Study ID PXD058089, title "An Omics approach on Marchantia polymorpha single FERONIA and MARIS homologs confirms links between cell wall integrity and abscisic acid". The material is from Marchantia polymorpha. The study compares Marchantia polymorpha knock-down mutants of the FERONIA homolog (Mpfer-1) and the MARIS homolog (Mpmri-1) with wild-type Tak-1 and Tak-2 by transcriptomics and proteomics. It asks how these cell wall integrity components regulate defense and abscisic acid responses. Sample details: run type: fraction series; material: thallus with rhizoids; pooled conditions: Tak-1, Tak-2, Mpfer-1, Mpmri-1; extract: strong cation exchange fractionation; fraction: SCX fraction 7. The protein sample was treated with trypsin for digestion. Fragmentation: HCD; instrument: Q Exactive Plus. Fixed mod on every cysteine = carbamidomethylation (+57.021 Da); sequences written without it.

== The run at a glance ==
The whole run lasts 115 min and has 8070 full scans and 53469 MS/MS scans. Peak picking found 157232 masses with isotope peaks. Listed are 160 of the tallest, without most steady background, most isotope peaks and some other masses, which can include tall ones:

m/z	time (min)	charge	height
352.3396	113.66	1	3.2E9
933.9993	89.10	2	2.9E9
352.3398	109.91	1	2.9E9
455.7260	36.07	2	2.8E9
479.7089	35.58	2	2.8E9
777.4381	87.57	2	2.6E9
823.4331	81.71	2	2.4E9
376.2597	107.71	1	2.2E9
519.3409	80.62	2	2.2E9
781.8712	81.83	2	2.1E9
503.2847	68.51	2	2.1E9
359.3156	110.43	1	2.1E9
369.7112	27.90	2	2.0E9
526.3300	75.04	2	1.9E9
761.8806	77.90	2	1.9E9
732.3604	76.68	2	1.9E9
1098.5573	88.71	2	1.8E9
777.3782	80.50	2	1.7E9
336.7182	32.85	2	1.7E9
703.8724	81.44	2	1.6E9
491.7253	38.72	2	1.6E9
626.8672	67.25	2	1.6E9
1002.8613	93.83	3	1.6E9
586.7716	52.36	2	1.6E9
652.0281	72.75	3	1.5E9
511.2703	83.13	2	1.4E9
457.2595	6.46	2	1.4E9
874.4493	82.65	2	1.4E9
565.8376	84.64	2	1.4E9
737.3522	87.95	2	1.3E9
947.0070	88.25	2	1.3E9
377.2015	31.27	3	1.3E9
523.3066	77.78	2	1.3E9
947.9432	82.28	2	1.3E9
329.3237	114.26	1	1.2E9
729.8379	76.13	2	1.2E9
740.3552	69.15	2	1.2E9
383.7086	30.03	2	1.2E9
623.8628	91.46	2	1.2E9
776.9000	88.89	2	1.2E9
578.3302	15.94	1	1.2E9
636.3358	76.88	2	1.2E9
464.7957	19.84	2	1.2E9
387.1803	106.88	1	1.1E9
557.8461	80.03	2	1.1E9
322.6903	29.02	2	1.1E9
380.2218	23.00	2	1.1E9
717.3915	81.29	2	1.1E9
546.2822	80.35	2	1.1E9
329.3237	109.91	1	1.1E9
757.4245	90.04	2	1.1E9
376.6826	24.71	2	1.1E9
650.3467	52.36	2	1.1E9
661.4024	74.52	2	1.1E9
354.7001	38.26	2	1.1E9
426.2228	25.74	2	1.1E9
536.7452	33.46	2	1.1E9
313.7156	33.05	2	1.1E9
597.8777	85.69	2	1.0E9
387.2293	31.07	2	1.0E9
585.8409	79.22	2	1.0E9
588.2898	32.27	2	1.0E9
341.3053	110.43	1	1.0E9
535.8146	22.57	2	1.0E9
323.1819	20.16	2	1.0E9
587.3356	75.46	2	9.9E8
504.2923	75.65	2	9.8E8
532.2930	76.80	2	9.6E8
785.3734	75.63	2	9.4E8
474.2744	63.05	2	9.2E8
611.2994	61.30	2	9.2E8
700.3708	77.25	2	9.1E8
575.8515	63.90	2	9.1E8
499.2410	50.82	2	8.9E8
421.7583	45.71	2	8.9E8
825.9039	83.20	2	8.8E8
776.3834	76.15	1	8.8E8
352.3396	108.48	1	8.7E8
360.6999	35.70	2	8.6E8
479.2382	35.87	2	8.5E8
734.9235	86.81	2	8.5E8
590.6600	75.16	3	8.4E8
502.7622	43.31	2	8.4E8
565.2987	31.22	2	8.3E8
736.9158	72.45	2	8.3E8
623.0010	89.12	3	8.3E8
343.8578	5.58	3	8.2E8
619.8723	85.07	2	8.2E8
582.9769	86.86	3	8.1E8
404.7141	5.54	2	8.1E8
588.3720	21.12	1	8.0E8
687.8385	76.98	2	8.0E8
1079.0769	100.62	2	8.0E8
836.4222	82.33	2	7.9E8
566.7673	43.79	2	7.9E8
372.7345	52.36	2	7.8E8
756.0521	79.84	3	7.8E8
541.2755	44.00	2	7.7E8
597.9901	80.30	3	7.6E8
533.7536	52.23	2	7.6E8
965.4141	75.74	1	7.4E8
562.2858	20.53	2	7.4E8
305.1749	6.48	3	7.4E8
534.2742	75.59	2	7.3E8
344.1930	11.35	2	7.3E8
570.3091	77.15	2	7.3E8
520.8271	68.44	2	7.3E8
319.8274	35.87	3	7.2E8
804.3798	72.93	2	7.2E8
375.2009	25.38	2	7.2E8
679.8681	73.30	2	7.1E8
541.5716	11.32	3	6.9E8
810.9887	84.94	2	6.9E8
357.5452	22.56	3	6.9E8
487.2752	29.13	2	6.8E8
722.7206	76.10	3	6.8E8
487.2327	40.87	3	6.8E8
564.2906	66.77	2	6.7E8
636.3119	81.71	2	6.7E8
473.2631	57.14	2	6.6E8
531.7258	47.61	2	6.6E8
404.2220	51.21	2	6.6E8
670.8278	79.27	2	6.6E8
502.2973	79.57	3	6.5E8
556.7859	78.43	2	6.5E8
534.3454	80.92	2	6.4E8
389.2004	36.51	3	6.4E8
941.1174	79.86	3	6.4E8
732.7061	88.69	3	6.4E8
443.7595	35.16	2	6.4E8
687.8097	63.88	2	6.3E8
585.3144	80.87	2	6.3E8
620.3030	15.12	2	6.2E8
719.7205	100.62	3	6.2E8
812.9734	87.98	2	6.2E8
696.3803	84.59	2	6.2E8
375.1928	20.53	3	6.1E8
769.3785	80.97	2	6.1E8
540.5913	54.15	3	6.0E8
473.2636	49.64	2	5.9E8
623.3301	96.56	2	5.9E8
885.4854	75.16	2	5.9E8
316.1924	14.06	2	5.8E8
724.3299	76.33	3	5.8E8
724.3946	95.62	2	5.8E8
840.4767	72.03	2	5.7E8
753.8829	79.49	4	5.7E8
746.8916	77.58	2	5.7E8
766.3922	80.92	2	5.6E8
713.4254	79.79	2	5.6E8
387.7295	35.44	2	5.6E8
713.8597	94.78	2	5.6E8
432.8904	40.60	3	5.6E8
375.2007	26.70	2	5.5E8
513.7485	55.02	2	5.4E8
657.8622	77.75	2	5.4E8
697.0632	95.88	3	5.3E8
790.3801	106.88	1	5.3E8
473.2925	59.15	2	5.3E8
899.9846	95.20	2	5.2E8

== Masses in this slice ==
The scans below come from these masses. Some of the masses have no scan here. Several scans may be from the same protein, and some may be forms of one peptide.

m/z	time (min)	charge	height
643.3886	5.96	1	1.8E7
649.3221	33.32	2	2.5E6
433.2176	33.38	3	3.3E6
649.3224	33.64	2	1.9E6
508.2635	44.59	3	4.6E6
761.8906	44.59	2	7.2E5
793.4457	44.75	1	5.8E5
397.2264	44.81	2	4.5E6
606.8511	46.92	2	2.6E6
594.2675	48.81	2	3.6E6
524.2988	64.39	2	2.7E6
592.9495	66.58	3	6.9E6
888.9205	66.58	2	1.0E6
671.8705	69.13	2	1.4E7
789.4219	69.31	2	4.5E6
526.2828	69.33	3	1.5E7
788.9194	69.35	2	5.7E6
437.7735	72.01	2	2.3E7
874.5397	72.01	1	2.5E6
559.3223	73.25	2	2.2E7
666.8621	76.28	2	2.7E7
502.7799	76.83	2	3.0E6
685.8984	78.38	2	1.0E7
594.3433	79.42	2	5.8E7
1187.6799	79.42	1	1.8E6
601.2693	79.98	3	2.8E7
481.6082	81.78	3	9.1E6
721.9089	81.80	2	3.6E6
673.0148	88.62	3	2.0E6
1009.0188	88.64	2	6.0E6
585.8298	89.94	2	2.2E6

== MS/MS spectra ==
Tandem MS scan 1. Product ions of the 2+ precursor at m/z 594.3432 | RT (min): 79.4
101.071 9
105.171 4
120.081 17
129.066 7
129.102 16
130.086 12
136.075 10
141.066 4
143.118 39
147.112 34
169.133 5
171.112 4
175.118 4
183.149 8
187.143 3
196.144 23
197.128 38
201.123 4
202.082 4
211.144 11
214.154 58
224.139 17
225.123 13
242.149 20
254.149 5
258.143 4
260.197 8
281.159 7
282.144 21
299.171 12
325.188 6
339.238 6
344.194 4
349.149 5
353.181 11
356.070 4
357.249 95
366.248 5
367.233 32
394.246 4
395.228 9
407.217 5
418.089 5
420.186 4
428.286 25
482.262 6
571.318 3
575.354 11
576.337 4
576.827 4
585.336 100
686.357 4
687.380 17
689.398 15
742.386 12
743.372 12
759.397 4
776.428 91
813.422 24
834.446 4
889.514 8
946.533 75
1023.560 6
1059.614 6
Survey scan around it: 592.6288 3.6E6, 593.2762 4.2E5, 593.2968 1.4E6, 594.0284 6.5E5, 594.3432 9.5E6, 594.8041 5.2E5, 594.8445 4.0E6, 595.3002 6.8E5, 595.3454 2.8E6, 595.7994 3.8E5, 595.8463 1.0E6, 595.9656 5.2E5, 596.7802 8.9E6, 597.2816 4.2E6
Fragment matches: 585.336 prec-H2O++; 357.249 y3; 776.428 y7; 946.533 y9; 214.154 a2; 143.118 internal LG-CO; 147.112 y1; 428.286 y4; 813.422 b8-H2O; 282.144 b3-NH3; 242.149 b2; 224.139 b2-H2O; 120.081 F immonium; 129.102 y1-H2O; 689.398 y6; 225.123 b2-NH3; 743.372 b7-NH3; 130.086 y1-NH3; 299.171 b3; 742.386 b7-H2O; 211.144 internal PL; 575.354 y5; 395.228 b4-NH3; 101.071 a1; 260.197 y2; 183.149 internal PL-CO; 889.514 y8; 281.159 b3-H2O; 1059.614 y10; 339.238 y3-H2O; 482.262 b5-NH3; 1023.560 b10-H2O; 349.149 internal SNF; 171.112 internal LG; 394.246 b4-H2O; 420.186 internal SNFA; 258.143 internal GIS; 202.082 internal SN; 201.123 internal IS; 759.397 y7-NH3
Peptide call: QLGISNFAPLK
Certainty: 0.99
Could also be: n/a
Source protein: Coatomer subunit alpha (AXG93_3671s1210, A0A176WJ72)

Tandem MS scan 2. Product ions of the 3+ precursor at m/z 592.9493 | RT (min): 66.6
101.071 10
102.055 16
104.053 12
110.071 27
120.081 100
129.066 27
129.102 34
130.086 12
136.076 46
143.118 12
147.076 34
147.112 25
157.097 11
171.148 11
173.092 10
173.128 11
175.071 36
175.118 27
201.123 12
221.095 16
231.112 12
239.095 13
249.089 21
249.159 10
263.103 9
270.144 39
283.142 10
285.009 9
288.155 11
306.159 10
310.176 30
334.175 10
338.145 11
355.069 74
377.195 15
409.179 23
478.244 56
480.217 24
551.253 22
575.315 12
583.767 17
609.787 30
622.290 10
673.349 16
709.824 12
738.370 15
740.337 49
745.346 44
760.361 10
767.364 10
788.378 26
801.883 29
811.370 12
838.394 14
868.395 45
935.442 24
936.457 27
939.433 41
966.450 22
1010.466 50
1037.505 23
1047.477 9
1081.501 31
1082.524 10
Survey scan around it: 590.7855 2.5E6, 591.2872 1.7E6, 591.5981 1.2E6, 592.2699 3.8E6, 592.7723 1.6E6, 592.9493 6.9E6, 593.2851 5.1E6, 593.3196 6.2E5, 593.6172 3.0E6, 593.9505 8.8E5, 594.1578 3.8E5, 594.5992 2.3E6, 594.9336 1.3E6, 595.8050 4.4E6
Fragment matches: 120.081 F immonium; 478.244 y4; 1010.466 y10; 740.337 y6; 868.395 y8; 745.346 y15++; 939.433 y9; 270.144 b3-H2O; 175.071 b2; 147.076 a2; 1081.501 y11; 609.787 y12++; 801.883 y16++; 175.118 y1; 110.071 H immonium; 129.066 internal AG; 1037.505 b12; 409.179 internal AAEH; 966.450 b11; 102.055 E immonium; 377.195 y3; 838.394 b9; 104.053 M immonium; 811.370 y7; 709.824 y14++; 231.112 y4-NH3++; 201.123 internal SL; 338.145 internal AEH; 288.155 b3; 173.128 internal SL-CO; 767.364 b8; 101.071 internal AG-CO; 173.092 internal TA; 306.159 y2; 263.103 internal FD
Peptide call: SSLAAEHAAAGAFDTAMR
Certainty: 0.99
Could also be: n/a
Source protein: Coatomer subunit alpha (AXG93_3671s1210, A0A176WJ72)

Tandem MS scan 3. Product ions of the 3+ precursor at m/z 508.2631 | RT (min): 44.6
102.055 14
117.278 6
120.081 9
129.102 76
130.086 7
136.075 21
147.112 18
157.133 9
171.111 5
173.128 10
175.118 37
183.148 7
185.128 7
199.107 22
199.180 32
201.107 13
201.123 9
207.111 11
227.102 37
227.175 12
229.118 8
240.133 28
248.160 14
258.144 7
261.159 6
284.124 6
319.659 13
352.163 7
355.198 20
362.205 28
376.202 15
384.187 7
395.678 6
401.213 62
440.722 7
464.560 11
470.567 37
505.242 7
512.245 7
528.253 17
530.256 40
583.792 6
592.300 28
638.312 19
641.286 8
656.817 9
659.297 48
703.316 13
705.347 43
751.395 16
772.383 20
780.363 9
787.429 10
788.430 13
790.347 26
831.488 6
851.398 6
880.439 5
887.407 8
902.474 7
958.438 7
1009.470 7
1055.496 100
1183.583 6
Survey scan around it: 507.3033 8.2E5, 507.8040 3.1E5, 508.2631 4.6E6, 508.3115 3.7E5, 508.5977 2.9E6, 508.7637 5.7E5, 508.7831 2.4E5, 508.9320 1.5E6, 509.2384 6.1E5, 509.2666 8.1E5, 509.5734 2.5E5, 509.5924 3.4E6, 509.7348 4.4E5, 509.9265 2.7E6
Fragment matches: 1055.496 y9; 401.213 y3; 659.297 y5; 705.347 y12++; 530.256 y4; 227.102 internal PE; 470.567 y12+++; 175.118 y1; 240.133 internal EK-H2O; 592.300 y10++; 199.107 internal PE-CO; 355.198 internal PEK; 772.383 y6; 638.312 internal PEKPAD; 528.253 y9++; 751.395 b7; 376.202 b7++; 102.055 E immonium; 201.107 y3++; 656.817 y11++; 201.123 internal DI-CO; 229.118 internal DI; 887.407 y7; 641.286 y5-H2O; 183.148 a2; 958.438 y8; 258.144 internal EK; 384.187 y3-NH3; 512.245 y4-H2O; 1183.583 y10; 284.124 internal PAD; 583.792 y10-NH3++
Peptide call: IPEKPADIEEPER
Certainty: 0.99
Could also be: n/a
Source protein: Uncharacterized protein (AXG93_2175s1180, A0A176W800)

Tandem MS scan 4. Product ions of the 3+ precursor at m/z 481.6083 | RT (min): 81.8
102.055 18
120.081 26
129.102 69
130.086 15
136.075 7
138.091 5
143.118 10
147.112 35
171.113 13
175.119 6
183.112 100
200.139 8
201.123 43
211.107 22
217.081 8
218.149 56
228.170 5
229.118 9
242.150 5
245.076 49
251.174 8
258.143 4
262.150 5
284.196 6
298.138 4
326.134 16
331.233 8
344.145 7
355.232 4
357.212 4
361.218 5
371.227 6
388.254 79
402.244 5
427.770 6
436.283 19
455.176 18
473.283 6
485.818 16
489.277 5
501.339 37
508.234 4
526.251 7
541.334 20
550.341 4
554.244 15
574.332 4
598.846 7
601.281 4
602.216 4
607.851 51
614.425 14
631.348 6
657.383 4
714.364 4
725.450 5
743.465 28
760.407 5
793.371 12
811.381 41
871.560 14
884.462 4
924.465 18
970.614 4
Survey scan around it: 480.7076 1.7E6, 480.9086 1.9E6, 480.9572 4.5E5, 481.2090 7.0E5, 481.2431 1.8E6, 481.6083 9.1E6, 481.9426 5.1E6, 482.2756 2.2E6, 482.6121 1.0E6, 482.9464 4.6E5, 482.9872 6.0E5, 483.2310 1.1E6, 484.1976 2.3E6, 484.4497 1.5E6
Fragment matches: 388.254 y4; 129.102 y1-H2O; 218.149 y2; 607.851 y11++; 245.076 internal DE; 201.123 a2; 811.381 b7-H2O; 501.339 y5; 147.112 y1; 743.465 y7; 211.107 b2-H2O; 541.334 y10-H2O++; 436.283 y8++; 455.176 b4-H2O; 924.465 b8-H2O; 102.055 a1; 326.134 b3-H2O; 485.818 y9++; 554.244 b5-H2O; 130.086 y1-NH3; 871.560 y8; 614.425 y6; 171.113 internal LG; 143.118 internal LG-CO; 229.118 b2; 200.139 y2-H2O; 331.233 y3; 251.174 y5++; 217.081 internal DE-CO; 344.145 b3; 598.846 y11-H2O++; 427.770 y8-NH3++; 284.196 internal LLG; 371.227 y4-NH3; 228.170 internal VK; 725.450 y7-H2O; 242.150 internal GIA; 550.341 y10++; 355.232 internal LGIA; 357.212 internal EVK; 258.143 internal KE; 657.383 y12++
Peptide call: EVDEVKELLGIAK
Certainty: 0.99
Could also be: n/a
Source protein: Coatomer subunit alpha (AXG93_3671s1210, A0A176WJ72)

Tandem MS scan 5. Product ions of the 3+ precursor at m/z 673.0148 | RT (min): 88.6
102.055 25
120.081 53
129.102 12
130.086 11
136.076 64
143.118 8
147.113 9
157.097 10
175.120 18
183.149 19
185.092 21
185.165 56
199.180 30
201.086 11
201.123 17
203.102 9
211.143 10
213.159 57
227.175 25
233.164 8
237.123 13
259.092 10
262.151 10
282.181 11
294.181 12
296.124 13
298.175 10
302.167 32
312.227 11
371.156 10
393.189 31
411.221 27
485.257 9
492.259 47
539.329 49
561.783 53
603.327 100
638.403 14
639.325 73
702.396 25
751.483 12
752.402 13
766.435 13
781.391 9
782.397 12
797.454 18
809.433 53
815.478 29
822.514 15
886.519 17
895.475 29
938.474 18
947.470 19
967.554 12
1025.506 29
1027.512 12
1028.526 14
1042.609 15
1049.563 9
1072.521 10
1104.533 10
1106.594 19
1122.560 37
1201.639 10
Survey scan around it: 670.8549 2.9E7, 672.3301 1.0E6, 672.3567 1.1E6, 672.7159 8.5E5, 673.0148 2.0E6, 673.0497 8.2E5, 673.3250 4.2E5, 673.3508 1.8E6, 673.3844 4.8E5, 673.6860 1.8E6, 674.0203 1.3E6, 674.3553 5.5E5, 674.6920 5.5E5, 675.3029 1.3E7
Fragment matches: 639.325 y5; 809.433 y7; 120.081 F immonium; 561.783 y10++; 492.259 y4; 1122.560 y10; 393.189 y3; 199.180 a2; 895.475 b8; 1025.506 y9; 411.221 internal EPIA; 102.055 E immonium; 227.175 b2; 938.474 y8; 175.120 y1; 766.435 b7; 282.181 internal PIA; 262.151 y2; 371.156 internal PSEG; 485.257 b4
Peptide call: LLEEPIAEPSEGLFVMSR
Certainty: 0.99
Could also be: n/a
Source protein: Uncharacterized protein (AXG93_2175s1180, A0A176W800)

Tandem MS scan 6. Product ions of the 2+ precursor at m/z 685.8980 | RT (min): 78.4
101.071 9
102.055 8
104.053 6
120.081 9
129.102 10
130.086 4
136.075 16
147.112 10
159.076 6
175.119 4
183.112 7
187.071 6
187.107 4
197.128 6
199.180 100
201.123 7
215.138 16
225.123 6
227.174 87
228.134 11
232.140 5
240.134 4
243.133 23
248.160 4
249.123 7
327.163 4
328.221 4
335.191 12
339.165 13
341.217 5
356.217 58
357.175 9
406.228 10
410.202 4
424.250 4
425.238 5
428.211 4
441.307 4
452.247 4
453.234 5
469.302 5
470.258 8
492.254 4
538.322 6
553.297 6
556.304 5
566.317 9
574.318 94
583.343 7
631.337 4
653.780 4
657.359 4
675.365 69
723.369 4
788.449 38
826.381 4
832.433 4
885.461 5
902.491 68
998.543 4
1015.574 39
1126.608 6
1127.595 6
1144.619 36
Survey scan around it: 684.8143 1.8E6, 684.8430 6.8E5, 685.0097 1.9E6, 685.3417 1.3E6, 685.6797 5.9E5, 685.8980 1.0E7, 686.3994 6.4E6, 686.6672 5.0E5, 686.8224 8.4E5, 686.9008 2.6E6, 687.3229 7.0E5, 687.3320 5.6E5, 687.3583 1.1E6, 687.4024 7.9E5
Fragment matches: 199.180 a2; 574.318 y6; 227.174 b2; 675.365 y7; 902.491 y9; 356.217 b3; 1015.574 y10; 788.449 y8; 1144.619 y11; 243.133 internal LE; 215.138 internal LT; 339.165 internal ELN-H2O; 335.191 y3; 228.134 internal LN; 406.228 y4; 147.112 y1; 129.102 y1-H2O; 566.317 b5-NH3; 357.175 internal ELN; 470.258 internal LELN; 102.055 E immonium; 583.343 b5; 159.076 internal AS; 225.123 internal LE-H2O; 1127.595 y11-NH3; 1126.608 y11-H2O; 197.128 internal LT-H2O; 885.461 y9-NH3; 341.217 internal LNL; 469.302 b4; 556.304 y6-H2O; 240.134 internal PAA; 657.359 y7-H2O; 328.221 a3; 441.307 a4; 248.160 y2; 130.086 y1-NH3; 998.543 y10-NH3; 428.211 internal PAAST; 327.163 internal PAAS
Peptide call: LLELNLTPAASTK
Certainty: 0.99
Could also be: n/a
Source protein: Coatomer subunit alpha (AXG93_3671s1210, A0A176WJ72)

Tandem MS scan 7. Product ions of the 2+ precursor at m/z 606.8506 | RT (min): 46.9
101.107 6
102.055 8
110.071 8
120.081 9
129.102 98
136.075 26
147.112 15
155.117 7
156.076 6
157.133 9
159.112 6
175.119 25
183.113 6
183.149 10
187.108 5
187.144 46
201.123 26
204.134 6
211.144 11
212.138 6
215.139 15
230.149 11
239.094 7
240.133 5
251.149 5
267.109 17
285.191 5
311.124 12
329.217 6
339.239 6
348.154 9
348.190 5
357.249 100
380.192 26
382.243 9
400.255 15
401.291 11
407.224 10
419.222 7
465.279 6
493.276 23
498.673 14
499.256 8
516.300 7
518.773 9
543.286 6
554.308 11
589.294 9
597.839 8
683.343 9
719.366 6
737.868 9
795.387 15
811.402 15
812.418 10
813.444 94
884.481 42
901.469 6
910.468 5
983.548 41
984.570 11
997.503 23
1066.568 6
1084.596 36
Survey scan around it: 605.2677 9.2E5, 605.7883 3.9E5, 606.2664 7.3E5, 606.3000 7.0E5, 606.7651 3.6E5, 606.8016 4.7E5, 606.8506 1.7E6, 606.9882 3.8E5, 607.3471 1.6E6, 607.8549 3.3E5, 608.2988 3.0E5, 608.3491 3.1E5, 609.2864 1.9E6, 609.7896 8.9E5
Fragment matches: 813.444 y7; 884.481 y8; 983.548 y9; 1084.596 y10; 175.119 y1; 795.387 b8-NH3; 400.255 b4; 230.149 b2; 401.291 y3; 812.418 b8; 407.224 y7++; 382.243 b4-H2O; 597.839 prec-H2O++; 102.055 E immonium; 101.107 a1; 212.138 b2-H2O; 329.217 b3; 240.133 internal APA
Peptide call: KTVAPAEDILR
Certainty: 0.99
Could also be: n/a
Source protein: Coatomer subunit alpha (AXG93_3671s1210, A0A176WJ72)

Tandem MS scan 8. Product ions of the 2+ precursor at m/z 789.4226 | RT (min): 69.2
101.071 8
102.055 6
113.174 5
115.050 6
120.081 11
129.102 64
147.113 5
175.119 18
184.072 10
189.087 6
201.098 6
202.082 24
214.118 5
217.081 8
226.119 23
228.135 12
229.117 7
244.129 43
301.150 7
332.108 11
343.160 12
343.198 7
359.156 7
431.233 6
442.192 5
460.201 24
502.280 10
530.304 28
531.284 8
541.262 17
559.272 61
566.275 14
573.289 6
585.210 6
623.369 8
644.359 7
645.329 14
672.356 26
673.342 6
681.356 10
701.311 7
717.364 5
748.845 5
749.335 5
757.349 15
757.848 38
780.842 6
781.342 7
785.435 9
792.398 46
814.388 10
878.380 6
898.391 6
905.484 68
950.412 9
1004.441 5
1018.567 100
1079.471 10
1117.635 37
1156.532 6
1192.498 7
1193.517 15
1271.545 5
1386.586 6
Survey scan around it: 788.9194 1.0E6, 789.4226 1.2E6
Fragment matches: 1018.567 y8; 905.484 y7; 559.272 b5; 792.398 y6; 244.129 internal DK; 1117.635 y9; 530.304 y4; 672.356 b6; 460.201 b4; 175.119 y1; 541.262 b5-H2O; 645.329 y5; 228.135 internal VQ; 343.160 internal DVQ; 120.081 F immonium; 332.108 b3; 785.435 b7; 101.071 Q immonium; 623.369 y10++; 217.081 b2; 343.198 internal DKV; 644.359 a6; 102.055 E immonium; 431.233 y3; 189.087 a2; 442.192 b4-H2O
Peptide call: SEDKVILFDVQQR picked at isotope +1
Certainty: 0.99
Could also be: n/a
Source protein: Coatomer subunit alpha (AXG93_3671s1210, A0A176WJ72)

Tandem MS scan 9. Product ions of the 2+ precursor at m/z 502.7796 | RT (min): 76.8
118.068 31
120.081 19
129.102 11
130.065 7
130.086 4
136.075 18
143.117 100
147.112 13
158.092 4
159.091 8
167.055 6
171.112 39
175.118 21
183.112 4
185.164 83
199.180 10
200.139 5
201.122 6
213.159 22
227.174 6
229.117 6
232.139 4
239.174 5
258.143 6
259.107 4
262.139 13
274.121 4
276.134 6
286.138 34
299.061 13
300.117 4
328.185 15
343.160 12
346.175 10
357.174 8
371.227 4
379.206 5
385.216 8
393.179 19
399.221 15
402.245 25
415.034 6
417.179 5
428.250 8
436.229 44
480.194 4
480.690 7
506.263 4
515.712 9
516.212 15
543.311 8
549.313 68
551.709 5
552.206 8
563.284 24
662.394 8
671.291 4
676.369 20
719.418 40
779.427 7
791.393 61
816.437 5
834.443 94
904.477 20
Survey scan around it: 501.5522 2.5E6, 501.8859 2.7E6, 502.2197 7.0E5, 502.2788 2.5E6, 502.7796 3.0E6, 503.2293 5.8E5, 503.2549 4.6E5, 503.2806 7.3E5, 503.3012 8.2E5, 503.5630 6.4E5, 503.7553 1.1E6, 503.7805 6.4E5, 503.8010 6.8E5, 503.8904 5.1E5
Fragment matches: 143.117 a2; 834.443 y8; 549.313 y5; 436.229 y4; 719.418 y7; 171.112 b2; 286.138 b3; 175.118 y1; 120.081 F immonium; 399.221 internal DGIL; 343.160 b4; 199.180 internal IL-CO; 662.394 y6; 258.143 a3; 227.174 internal IL; 816.437 y8-H2O; 379.206 y3; 232.139 y2; 158.092 y1-NH3
Peptide call: AVDGILGFGR
Certainty: 0.99
Could also be: n/a
Source protein: Peptidase A1 domain-containing protein (Mp_3g22800, A0AAF6B3Q7)

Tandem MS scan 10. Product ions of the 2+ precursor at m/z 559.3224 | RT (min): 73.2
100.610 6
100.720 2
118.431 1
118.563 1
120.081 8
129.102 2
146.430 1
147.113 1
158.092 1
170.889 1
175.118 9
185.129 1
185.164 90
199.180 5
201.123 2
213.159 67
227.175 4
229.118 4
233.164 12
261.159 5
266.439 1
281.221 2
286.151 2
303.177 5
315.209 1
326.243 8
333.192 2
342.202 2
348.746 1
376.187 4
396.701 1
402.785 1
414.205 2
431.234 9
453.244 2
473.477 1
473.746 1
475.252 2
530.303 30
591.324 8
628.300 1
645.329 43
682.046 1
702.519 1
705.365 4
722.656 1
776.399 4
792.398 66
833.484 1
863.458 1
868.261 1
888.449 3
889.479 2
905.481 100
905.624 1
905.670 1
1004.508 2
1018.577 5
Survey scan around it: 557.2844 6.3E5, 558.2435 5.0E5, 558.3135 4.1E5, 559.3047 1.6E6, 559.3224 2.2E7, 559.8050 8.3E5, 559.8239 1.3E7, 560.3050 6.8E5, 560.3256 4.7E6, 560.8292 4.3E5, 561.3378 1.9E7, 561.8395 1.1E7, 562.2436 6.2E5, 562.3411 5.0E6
Fragment matches: 905.481 y7; 185.164 a2; 213.159 b2; 792.398 y6; 645.329 y5; 530.303 y4; 233.164 internal LF-CO; 175.118 y1; 431.234 y3; 120.081 F immonium; 326.243 b3; 199.180 internal IL-CO; 303.177 y2; 261.159 internal LF; 376.187 internal LFD; 227.175 internal IL; 888.449 y7-NH3; 453.244 y7++; 286.151 y2-NH3; 414.205 y3-NH3; 475.252 internal LFDV; 396.701 y6++; 628.300 y5-NH3; 158.092 y1-NH3
Peptide call: VILFDVQQR
Certainty: 0.99
Could also be: n/a
Source protein: Coatomer subunit alpha (AXG93_3671s1210, A0A176WJ72)

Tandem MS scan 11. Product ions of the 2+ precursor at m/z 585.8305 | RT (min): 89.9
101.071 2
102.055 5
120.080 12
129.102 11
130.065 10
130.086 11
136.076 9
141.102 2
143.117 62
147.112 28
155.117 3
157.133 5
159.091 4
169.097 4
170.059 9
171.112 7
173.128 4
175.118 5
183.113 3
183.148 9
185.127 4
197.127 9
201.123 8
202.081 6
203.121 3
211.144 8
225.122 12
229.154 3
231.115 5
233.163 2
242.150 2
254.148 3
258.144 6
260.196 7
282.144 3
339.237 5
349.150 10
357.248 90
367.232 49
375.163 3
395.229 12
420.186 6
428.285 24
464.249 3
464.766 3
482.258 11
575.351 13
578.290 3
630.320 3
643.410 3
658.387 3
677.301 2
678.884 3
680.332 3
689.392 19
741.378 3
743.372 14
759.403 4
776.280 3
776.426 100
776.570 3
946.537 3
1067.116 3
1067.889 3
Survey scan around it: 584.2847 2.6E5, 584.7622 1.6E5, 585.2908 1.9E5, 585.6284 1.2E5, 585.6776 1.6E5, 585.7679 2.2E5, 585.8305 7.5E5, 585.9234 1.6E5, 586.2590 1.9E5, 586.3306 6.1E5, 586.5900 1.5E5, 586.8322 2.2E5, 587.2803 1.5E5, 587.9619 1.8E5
Against scan 1, the neutral mass is about 17.03 Da lighter. The peaks in common include that scan's y1, y2, y3, y4, y5, y6, y7 and y9. Moved by the same mass: scan 1's b2 to 225.122, b3 to 282.144.
Fragment matches: 776.426 y7; 357.248 y3; 143.117 internal LG-CO; 367.232 a4; 147.112 y1; 428.285 y4; 689.392 y6; 743.372 b7; 575.351 y5; 395.229 b4; 225.122 b2; 120.080 F immonium; 129.102 y1-H2O; 130.086 y1-NH3; 482.258 b5; 349.150 internal SNF; 197.127 a2; 183.148 internal PL-CO; 201.123 internal IS; 211.144 internal PL; 260.196 y2; 171.112 internal LG; 202.081 internal SN; 258.144 internal GIS; 420.186 internal SNFA; 339.237 y3-H2O; 169.097 internal AP; 759.403 y7-NH3; 173.128 internal IS-CO; 254.148 a3; 282.144 b3; 946.537 y9; 183.113 internal IS-H2O; 464.249 b5-H2O; 578.290 b6-H2O; 464.766 y9-H2O++; 141.102 internal AP-CO; 101.071 Q immonium
Peptide call: [Gln->pyro-Glu]-QLGISNFAPLK
Certainty: 0.99
Could also be: n/a
Source protein: Coatomer subunit alpha (AXG93_3671s1210, A0A176WJ72)

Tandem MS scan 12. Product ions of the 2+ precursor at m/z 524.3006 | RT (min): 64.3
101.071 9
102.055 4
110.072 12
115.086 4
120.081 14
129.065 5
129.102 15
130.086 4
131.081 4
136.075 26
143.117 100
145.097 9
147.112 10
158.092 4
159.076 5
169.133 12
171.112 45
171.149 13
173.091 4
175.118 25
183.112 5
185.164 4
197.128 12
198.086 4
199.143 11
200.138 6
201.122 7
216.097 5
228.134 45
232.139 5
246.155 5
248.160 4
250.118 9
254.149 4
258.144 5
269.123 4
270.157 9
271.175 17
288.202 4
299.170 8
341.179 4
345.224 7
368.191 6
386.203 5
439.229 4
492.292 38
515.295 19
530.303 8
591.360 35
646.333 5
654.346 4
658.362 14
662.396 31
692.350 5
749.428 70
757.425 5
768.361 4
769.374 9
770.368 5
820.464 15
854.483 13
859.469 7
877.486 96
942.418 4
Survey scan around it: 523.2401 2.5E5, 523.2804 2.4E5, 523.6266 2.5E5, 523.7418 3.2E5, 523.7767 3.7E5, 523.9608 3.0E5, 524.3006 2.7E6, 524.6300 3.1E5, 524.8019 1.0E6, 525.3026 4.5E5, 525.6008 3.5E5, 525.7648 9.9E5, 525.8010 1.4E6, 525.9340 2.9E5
Fragment matches: 143.117 a2; 877.486 y9; 749.428 y7; 171.112 b2; 228.134 b3; 492.292 y4; 591.360 y5; 662.396 y6; 175.118 y1; 515.295 prec-H2O++; 271.175 a4; 820.464 y8; 120.081 F immonium; 101.071 internal GA-CO; 299.170 b4; 345.224 y3; 859.469 y9-H2O; 200.138 a3; 368.191 b5-H2O; 246.155 y2; 129.065 internal GA; 386.203 b5; 258.144 internal SAV; 216.097 internal GAS; 159.076 internal AS; 158.092 y1-NH3; 131.081 internal AS-CO; 198.086 internal GAS-H2O; 439.229 b6-H2O
Peptide call: GLGASAVFVAR
Certainty: 0.99
Could also be: n/a
Source protein: Coatomer subunit alpha (AXG93_3671s1210, A0A176WJ72)

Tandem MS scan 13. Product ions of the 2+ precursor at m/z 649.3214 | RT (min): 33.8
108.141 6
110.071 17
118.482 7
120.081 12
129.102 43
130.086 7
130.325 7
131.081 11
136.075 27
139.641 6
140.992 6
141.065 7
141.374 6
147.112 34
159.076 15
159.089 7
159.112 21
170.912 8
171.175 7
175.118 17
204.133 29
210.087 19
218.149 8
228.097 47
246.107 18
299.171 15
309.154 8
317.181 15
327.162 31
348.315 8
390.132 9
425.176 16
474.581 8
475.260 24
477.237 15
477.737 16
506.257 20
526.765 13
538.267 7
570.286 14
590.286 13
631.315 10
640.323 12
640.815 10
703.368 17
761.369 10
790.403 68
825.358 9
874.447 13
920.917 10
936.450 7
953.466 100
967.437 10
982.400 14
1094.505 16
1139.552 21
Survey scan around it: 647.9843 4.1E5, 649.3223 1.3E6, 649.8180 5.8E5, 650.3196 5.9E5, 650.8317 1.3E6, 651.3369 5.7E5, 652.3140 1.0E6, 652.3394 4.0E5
Fragment matches: 953.466 y8; 790.403 y7; 228.097 b3-H2O; 129.102 y1-H2O; 147.112 y1; 327.162 b4-H2O; 204.133 y2; 136.075 Y immonium; 475.260 y4; 246.107 b3; 703.368 y6; 477.737 y8++ 13C; 1094.505 b10; 477.237 y8++; 159.076 b2; 570.286 y10++; 526.765 y9++; 590.286 y5; 131.081 a2; 130.086 y1-NH3; 141.065 b2-H2O
Peptide call: GTSVYSLDRDGK
Certainty: 0.99
Could also be: n/a
Source protein: Coatomer subunit alpha (AXG93_3671s1210, A0A176WJ72)

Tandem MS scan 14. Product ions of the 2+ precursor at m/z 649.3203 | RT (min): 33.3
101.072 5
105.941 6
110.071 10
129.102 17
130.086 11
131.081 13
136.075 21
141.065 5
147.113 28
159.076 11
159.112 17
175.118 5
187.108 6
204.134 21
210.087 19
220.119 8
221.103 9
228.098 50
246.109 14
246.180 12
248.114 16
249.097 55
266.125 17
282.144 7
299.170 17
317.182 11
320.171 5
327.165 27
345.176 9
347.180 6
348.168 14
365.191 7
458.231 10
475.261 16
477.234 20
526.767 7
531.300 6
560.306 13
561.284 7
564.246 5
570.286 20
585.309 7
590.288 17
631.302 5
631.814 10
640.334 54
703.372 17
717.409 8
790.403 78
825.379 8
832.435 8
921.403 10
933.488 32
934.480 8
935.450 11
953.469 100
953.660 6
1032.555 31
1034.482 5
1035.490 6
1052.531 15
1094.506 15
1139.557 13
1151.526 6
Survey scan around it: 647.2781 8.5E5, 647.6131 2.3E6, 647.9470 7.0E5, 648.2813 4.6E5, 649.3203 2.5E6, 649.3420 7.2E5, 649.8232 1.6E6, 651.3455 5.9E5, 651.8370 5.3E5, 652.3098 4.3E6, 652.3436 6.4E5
The same precursor as scan 13. The peaks in common include scan 13's y4, y5, y6, y7, y8, y8++, y9++ and y10++.
Fragment matches: 953.469 y8; 790.403 y7; 228.098 b3-H2O; 147.113 y1; 327.165 b4-H2O; 136.075 Y immonium; 204.134 y2; 570.286 y10++; 477.234 y8++; 703.372 y6; 590.288 y5; 129.102 y1-H2O; 475.261 y4; 1052.531 y9; 1094.506 b10; 246.109 b3; 131.081 a2; 1139.557 y10; 159.076 b2; 935.450 y8-H2O; 317.182 a4; 130.086 y1-NH3; 458.231 y4-NH3; 345.176 b4; 526.767 y9++; 561.284 y10-H2O++; 187.108 y2-NH3; 1151.526 b11; 141.065 b2-H2O
Peptide call: GTSVYSLDRDGK
Certainty: 0.99
Could also be: n/a
Source protein: Coatomer subunit alpha (AXG93_3671s1210, A0A176WJ72)
Likely interfering peptide: QHVTDEGTALVK/2 at m/z 649.34, with 246.180 y2; 266.125 b2; 365.191 b3; 717.409 y7; 832.435 y8; 933.488 y9; 1032.555 y10

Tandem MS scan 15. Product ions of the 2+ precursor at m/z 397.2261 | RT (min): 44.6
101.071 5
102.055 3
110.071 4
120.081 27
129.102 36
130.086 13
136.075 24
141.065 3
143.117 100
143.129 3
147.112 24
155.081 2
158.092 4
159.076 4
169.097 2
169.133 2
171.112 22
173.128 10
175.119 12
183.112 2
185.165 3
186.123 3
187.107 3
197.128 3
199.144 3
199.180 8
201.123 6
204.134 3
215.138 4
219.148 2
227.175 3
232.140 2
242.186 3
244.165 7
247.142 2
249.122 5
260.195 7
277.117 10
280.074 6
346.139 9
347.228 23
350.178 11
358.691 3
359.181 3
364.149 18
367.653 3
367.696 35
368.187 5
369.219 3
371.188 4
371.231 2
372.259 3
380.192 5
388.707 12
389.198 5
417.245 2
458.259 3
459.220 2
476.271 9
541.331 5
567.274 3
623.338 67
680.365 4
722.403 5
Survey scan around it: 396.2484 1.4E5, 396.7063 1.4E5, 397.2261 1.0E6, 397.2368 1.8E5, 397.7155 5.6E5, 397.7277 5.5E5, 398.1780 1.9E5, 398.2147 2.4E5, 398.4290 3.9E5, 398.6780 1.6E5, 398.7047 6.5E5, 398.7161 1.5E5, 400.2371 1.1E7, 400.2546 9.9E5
Fragment matches: 143.117 a2; 623.338 y5; 129.102 y1-H2O; 120.081 F immonium; 147.112 y1; 347.228 y3; 171.112 b2; 364.149 internal FES; 130.086 y1-NH3; 173.128 internal SL-CO; 277.117 internal FE; 476.271 y4; 346.139 internal FES-H2O; 260.195 y2; 201.123 internal SL; 722.403 y6; 249.122 internal FE-CO; 458.259 y4-H2O; 242.186 y2-H2O; 102.055 E immonium; 247.142 internal VF; 219.148 internal VF-CO; 183.112 internal SL-H2O
Peptide call: AVFESLK
Certainty: 0.98
Could also be: n/a
Source protein: Uncharacterized protein (AXG93_2175s1180, A0A176W800)

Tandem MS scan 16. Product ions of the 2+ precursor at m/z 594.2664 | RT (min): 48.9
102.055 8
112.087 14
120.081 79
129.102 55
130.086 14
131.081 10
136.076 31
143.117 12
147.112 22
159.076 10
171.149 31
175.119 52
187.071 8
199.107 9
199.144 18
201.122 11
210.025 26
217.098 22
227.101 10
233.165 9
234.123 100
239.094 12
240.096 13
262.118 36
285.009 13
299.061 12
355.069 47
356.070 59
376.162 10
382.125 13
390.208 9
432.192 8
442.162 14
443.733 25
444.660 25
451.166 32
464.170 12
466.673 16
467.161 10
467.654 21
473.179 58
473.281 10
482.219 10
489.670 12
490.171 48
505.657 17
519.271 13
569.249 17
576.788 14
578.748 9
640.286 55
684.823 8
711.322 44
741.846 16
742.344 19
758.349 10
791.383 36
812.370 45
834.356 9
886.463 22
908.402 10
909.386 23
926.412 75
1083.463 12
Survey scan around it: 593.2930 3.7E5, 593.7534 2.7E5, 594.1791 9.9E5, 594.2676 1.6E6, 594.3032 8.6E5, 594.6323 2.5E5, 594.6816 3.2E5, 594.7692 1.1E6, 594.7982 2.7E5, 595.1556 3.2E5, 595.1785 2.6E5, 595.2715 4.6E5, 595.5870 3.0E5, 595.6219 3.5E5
Fragment matches: 234.123 a2; 120.081 F immonium; 926.412 y8; 640.286 y5; 175.119 y1; 812.370 y7; 711.322 y6; 262.118 b2; 909.386 y8-NH3; 569.249 y4; 112.087 R-NH3 immonium; 908.402 y8-H2O; 376.162 b3; 482.219 y3
Peptide call: NFNTAASFCR
Certainty: 0.99
Could also be: n/a
Source protein: Coatomer subunit alpha (AXG93_3671s1210, A0A176WJ72)

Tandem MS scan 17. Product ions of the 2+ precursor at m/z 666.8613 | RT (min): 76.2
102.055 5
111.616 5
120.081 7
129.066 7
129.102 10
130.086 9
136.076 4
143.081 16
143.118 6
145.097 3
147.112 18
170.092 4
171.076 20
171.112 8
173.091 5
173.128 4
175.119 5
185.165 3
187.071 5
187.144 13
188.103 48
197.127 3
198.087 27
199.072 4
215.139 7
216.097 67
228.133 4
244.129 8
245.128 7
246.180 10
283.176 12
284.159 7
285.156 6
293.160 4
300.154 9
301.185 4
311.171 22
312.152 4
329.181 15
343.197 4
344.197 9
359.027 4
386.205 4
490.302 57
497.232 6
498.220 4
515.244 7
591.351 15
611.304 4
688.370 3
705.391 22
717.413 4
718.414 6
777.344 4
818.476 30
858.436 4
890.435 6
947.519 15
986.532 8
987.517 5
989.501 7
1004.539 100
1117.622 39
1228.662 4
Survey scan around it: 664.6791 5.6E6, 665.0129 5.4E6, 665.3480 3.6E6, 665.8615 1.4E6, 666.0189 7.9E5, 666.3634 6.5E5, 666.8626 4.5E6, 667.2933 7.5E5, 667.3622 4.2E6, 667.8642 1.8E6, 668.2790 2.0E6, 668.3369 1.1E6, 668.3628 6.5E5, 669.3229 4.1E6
Fragment matches: 1004.539 y9; 216.097 b2; 490.302 y4; 188.103 a2; 1117.622 y10; 818.476 y7; 198.087 b2-H2O; 705.391 y6; 311.171 b3-H2O; 147.112 y1; 329.181 b3; 591.351 y5; 947.519 y8; 187.144 internal TL-CO; 129.102 y1-H2O; 246.180 y2; 130.086 y1-NH3; 344.197 y6-H2O++; 300.154 internal LGE; 986.532 y9-H2O; 171.112 internal LG; 120.081 F immonium; 245.128 internal PF; 515.244 b5; 215.139 internal TL; 497.232 b5-H2O; 143.118 internal LG-CO; 987.517 y9-NH3; 187.071 internal GE; 102.055 E immonium; 386.205 b4; 301.185 a3; 312.152 b3-NH3; 498.220 b5-NH3; 199.072 b2-NH3; 228.133 internal LN; 611.304 b6-NH3; 688.370 y6-NH3; 197.127 internal TL-H2O
Peptide call: NTLGELNTPFVK
Certainty: 0.99
Could also be: n/a
Source protein: Coatomer subunit alpha (AXG93_3671s1210, A0A176WJ72)

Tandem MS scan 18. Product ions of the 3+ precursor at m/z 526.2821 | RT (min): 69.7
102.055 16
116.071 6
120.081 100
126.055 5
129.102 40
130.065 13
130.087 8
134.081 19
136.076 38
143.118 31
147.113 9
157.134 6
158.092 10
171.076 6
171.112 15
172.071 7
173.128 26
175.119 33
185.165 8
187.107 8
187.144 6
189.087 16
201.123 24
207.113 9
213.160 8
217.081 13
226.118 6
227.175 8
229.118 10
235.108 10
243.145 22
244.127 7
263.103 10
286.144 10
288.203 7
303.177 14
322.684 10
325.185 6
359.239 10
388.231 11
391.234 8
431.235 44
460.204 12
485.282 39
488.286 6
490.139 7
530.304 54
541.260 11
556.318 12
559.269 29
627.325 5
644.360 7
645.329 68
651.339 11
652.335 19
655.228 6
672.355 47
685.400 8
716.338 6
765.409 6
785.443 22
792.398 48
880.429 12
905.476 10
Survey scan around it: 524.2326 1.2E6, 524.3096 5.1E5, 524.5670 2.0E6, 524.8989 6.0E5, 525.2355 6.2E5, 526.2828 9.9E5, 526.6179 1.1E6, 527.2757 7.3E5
Against scan 10, this peptide measures about 459.19 Da heavier. Recurring here: that scan's y1, y2, y3, y4, y5, y6 and y7. Moved by the same mass: that scan's b2 to 672.355 (b6 here), b3 to 785.443 (b7 here).
Fragment matches: 120.081 F immonium; 645.329 y5; 530.304 y4; 792.398 y6; 672.355 b6; 431.235 y3; 175.119 y1; 559.269 b5; 785.443 b7; 189.087 a2; 102.055 E immonium; 303.177 y2; 217.081 b2; 460.204 b4; 541.260 b5-H2O; 263.103 internal FD; 905.476 y7; 235.108 internal FD-CO; 158.092 y1-NH3; 227.175 internal IL; 185.165 internal VI-CO; 213.160 internal VI; 244.127 internal DK; 644.360 a6; 627.325 y5-H2O
Peptide call: SEDKVILFDVQQR
Certainty: 0.99
Could also be: n/a
Source protein: Coatomer subunit alpha (AXG93_3671s1210, A0A176WJ72)

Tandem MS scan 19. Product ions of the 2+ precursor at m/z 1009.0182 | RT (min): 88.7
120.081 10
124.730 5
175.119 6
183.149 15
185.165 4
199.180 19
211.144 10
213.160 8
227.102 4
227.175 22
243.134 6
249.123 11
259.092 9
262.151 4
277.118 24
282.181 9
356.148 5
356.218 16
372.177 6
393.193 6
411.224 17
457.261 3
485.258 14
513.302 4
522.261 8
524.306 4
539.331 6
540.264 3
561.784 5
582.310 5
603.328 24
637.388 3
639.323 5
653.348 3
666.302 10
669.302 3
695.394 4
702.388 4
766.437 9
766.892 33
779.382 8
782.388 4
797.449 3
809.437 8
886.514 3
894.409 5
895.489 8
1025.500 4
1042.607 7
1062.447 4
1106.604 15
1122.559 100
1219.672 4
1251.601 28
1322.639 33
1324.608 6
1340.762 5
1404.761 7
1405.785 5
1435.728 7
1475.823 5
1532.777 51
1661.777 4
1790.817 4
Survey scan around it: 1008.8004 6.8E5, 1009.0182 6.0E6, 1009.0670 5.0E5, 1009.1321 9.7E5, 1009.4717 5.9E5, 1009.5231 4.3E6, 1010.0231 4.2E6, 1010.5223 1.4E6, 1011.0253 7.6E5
The same neutral mass as scan 5, in a different charge state and at about the same time. The peaks in common include scan 5's y1, y2, y3, y5, y7, y9, y10 and y10++.
Fragment matches: 1122.559 y10; 1532.777 y14; 766.892 y14++; 1322.639 y12; 1251.601 y11; 227.175 b2; 199.180 a2; 411.224 internal EPIA; 356.218 b3; 183.149 internal PI-CO; 485.258 b4; 120.081 F immonium; 211.144 internal PI; 259.092 internal EE; 766.437 b7; 282.181 internal PIA; 809.437 y7; 1435.728 y13; 372.177 internal LEE; 243.134 internal LE; 393.193 y3; 175.119 y1; 639.323 y5; 582.310 b5; 561.784 y10++; 227.102 internal EP; 262.151 y2; 695.394 b6; 1025.500 y9
Peptide call: LLEEPIAEPSEGLFVMSR
Certainty: 0.99
Could also be: n/a
Source protein: Uncharacterized protein (AXG93_2175s1180, A0A176W800)

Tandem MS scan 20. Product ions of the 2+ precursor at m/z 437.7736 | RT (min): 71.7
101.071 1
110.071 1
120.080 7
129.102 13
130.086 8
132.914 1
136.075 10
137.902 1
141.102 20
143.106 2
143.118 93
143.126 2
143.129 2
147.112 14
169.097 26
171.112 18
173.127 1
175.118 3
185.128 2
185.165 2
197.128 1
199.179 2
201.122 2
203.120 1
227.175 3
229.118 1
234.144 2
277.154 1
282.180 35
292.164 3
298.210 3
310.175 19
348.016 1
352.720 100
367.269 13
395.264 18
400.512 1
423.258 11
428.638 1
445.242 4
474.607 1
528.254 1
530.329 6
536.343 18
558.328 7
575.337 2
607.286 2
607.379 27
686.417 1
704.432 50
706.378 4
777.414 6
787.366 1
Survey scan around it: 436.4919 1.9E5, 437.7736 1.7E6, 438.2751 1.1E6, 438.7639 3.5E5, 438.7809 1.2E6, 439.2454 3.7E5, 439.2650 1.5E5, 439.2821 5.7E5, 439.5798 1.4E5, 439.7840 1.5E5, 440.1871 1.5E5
Fragment matches: 352.720 y6++; 143.118 a2; 704.432 y6; 282.180 internal LPA; 607.379 y5; 169.097 internal PA; 141.102 internal PA-CO; 310.175 y2; 536.343 y4; 171.112 b2; 395.264 internal LPAL; 147.112 y1; 129.102 y1-H2O; 423.258 y3; 136.075 Y immonium; 130.086 y1-NH3; 558.328 internal PALIY; 292.164 y2-H2O; 298.210 internal ALI; 227.175 internal LI; 185.128 internal AL; 199.179 internal LI-CO; 277.154 internal IY
Peptide call: GLPALIYK
Certainty: 0.99
Could also be: n/a
Source protein: Coatomer subunit alpha (AXG93_3671s1210, A0A176WJ72)

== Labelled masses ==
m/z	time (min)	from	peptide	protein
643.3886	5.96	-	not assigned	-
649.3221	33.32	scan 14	GTSVYSLDRDGK	Coatomer subunit alpha (A0A176WJ72)
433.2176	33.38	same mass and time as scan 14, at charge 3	GTSVYSLDRDGK	Coatomer subunit alpha (A0A176WJ72)
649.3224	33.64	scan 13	GTSVYSLDRDGK	Coatomer subunit alpha (A0A176WJ72)
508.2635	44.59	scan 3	IPEKPADIEEPER	Uncharacterized protein (A0A176W800)
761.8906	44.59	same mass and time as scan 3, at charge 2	IPEKPADIEEPER	Uncharacterized protein (A0A176W800)
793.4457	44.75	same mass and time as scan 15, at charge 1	AVFESLK	Uncharacterized protein (A0A176W800)
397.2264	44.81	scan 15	AVFESLK	Uncharacterized protein (A0A176W800)
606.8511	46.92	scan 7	KTVAPAEDILR	Coatomer subunit alpha (A0A176WJ72)
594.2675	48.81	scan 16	NFNTAASFCR	Coatomer subunit alpha (A0A176WJ72)
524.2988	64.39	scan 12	GLGASAVFVAR	Coatomer subunit alpha (A0A176WJ72)
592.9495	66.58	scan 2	SSLAAEHAAAGAFDTAMR	Coatomer subunit alpha (A0A176WJ72)
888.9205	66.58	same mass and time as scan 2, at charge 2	SSLAAEHAAAGAFDTAMR	Coatomer subunit alpha (A0A176WJ72)
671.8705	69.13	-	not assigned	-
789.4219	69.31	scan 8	SEDKVILFDVQQR picked at isotope +1	Coatomer subunit alpha (A0A176WJ72)
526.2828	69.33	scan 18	SEDKVILFDVQQR	Coatomer subunit alpha (A0A176WJ72)
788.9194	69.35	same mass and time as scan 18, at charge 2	SEDKVILFDVQQR	Coatomer subunit alpha (A0A176WJ72)
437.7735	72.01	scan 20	GLPALIYK	Coatomer subunit alpha (A0A176WJ72)
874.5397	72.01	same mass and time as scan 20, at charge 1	GLPALIYK	Coatomer subunit alpha (A0A176WJ72)
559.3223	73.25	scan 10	VILFDVQQR	Coatomer subunit alpha (A0A176WJ72)
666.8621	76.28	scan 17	NTLGELNTPFVK	Coatomer subunit alpha (A0A176WJ72)
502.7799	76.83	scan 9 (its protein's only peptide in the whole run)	AVDGILGFGR	Peptidase A1 domain-containing protein (A0AAF6B3Q7) (rests on one peptide)
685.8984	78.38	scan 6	LLELNLTPAASTK	Coatomer subunit alpha (A0A176WJ72)
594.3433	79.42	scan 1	QLGISNFAPLK	Coatomer subunit alpha (A0A176WJ72)
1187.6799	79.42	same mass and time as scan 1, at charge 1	QLGISNFAPLK	Coatomer subunit alpha (A0A176WJ72)
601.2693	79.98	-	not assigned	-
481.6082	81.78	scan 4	EVDEVKELLGIAK	Coatomer subunit alpha (A0A176WJ72)
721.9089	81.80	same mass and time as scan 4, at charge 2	EVDEVKELLGIAK	Coatomer subunit alpha (A0A176WJ72)
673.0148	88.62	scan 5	LLEEPIAEPSEGLFVMSR	Uncharacterized protein (A0A176W800)
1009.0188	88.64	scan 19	LLEEPIAEPSEGLFVMSR	Uncharacterized protein (A0A176W800)
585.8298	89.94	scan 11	[Gln->pyro-Glu]-QLGISNFAPLK	Coatomer subunit alpha (A0A176WJ72)

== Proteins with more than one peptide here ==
- Scans 1, 2, 4, 6, 7, 8, 10, 11, 12, 13, 14, 16, 17, 18 and 20: 12 peptides of Coatomer subunit alpha (AXG93_3671s1210, A0A176WJ72). These scans cover residues 170-180, 413-423, 471-495, 578-589, 919-936, 941-951, 992-999, 1043-1055, 1110-1119 and 1121-1133 of its 1264 residues.
- Scans 3, 5, 15 and 19: 3 peptides of Uncharacterized protein (AXG93_2175s1180, A0A176W800). These scans cover residues 122-128, 205-217 and 225-242 of its 312 residues.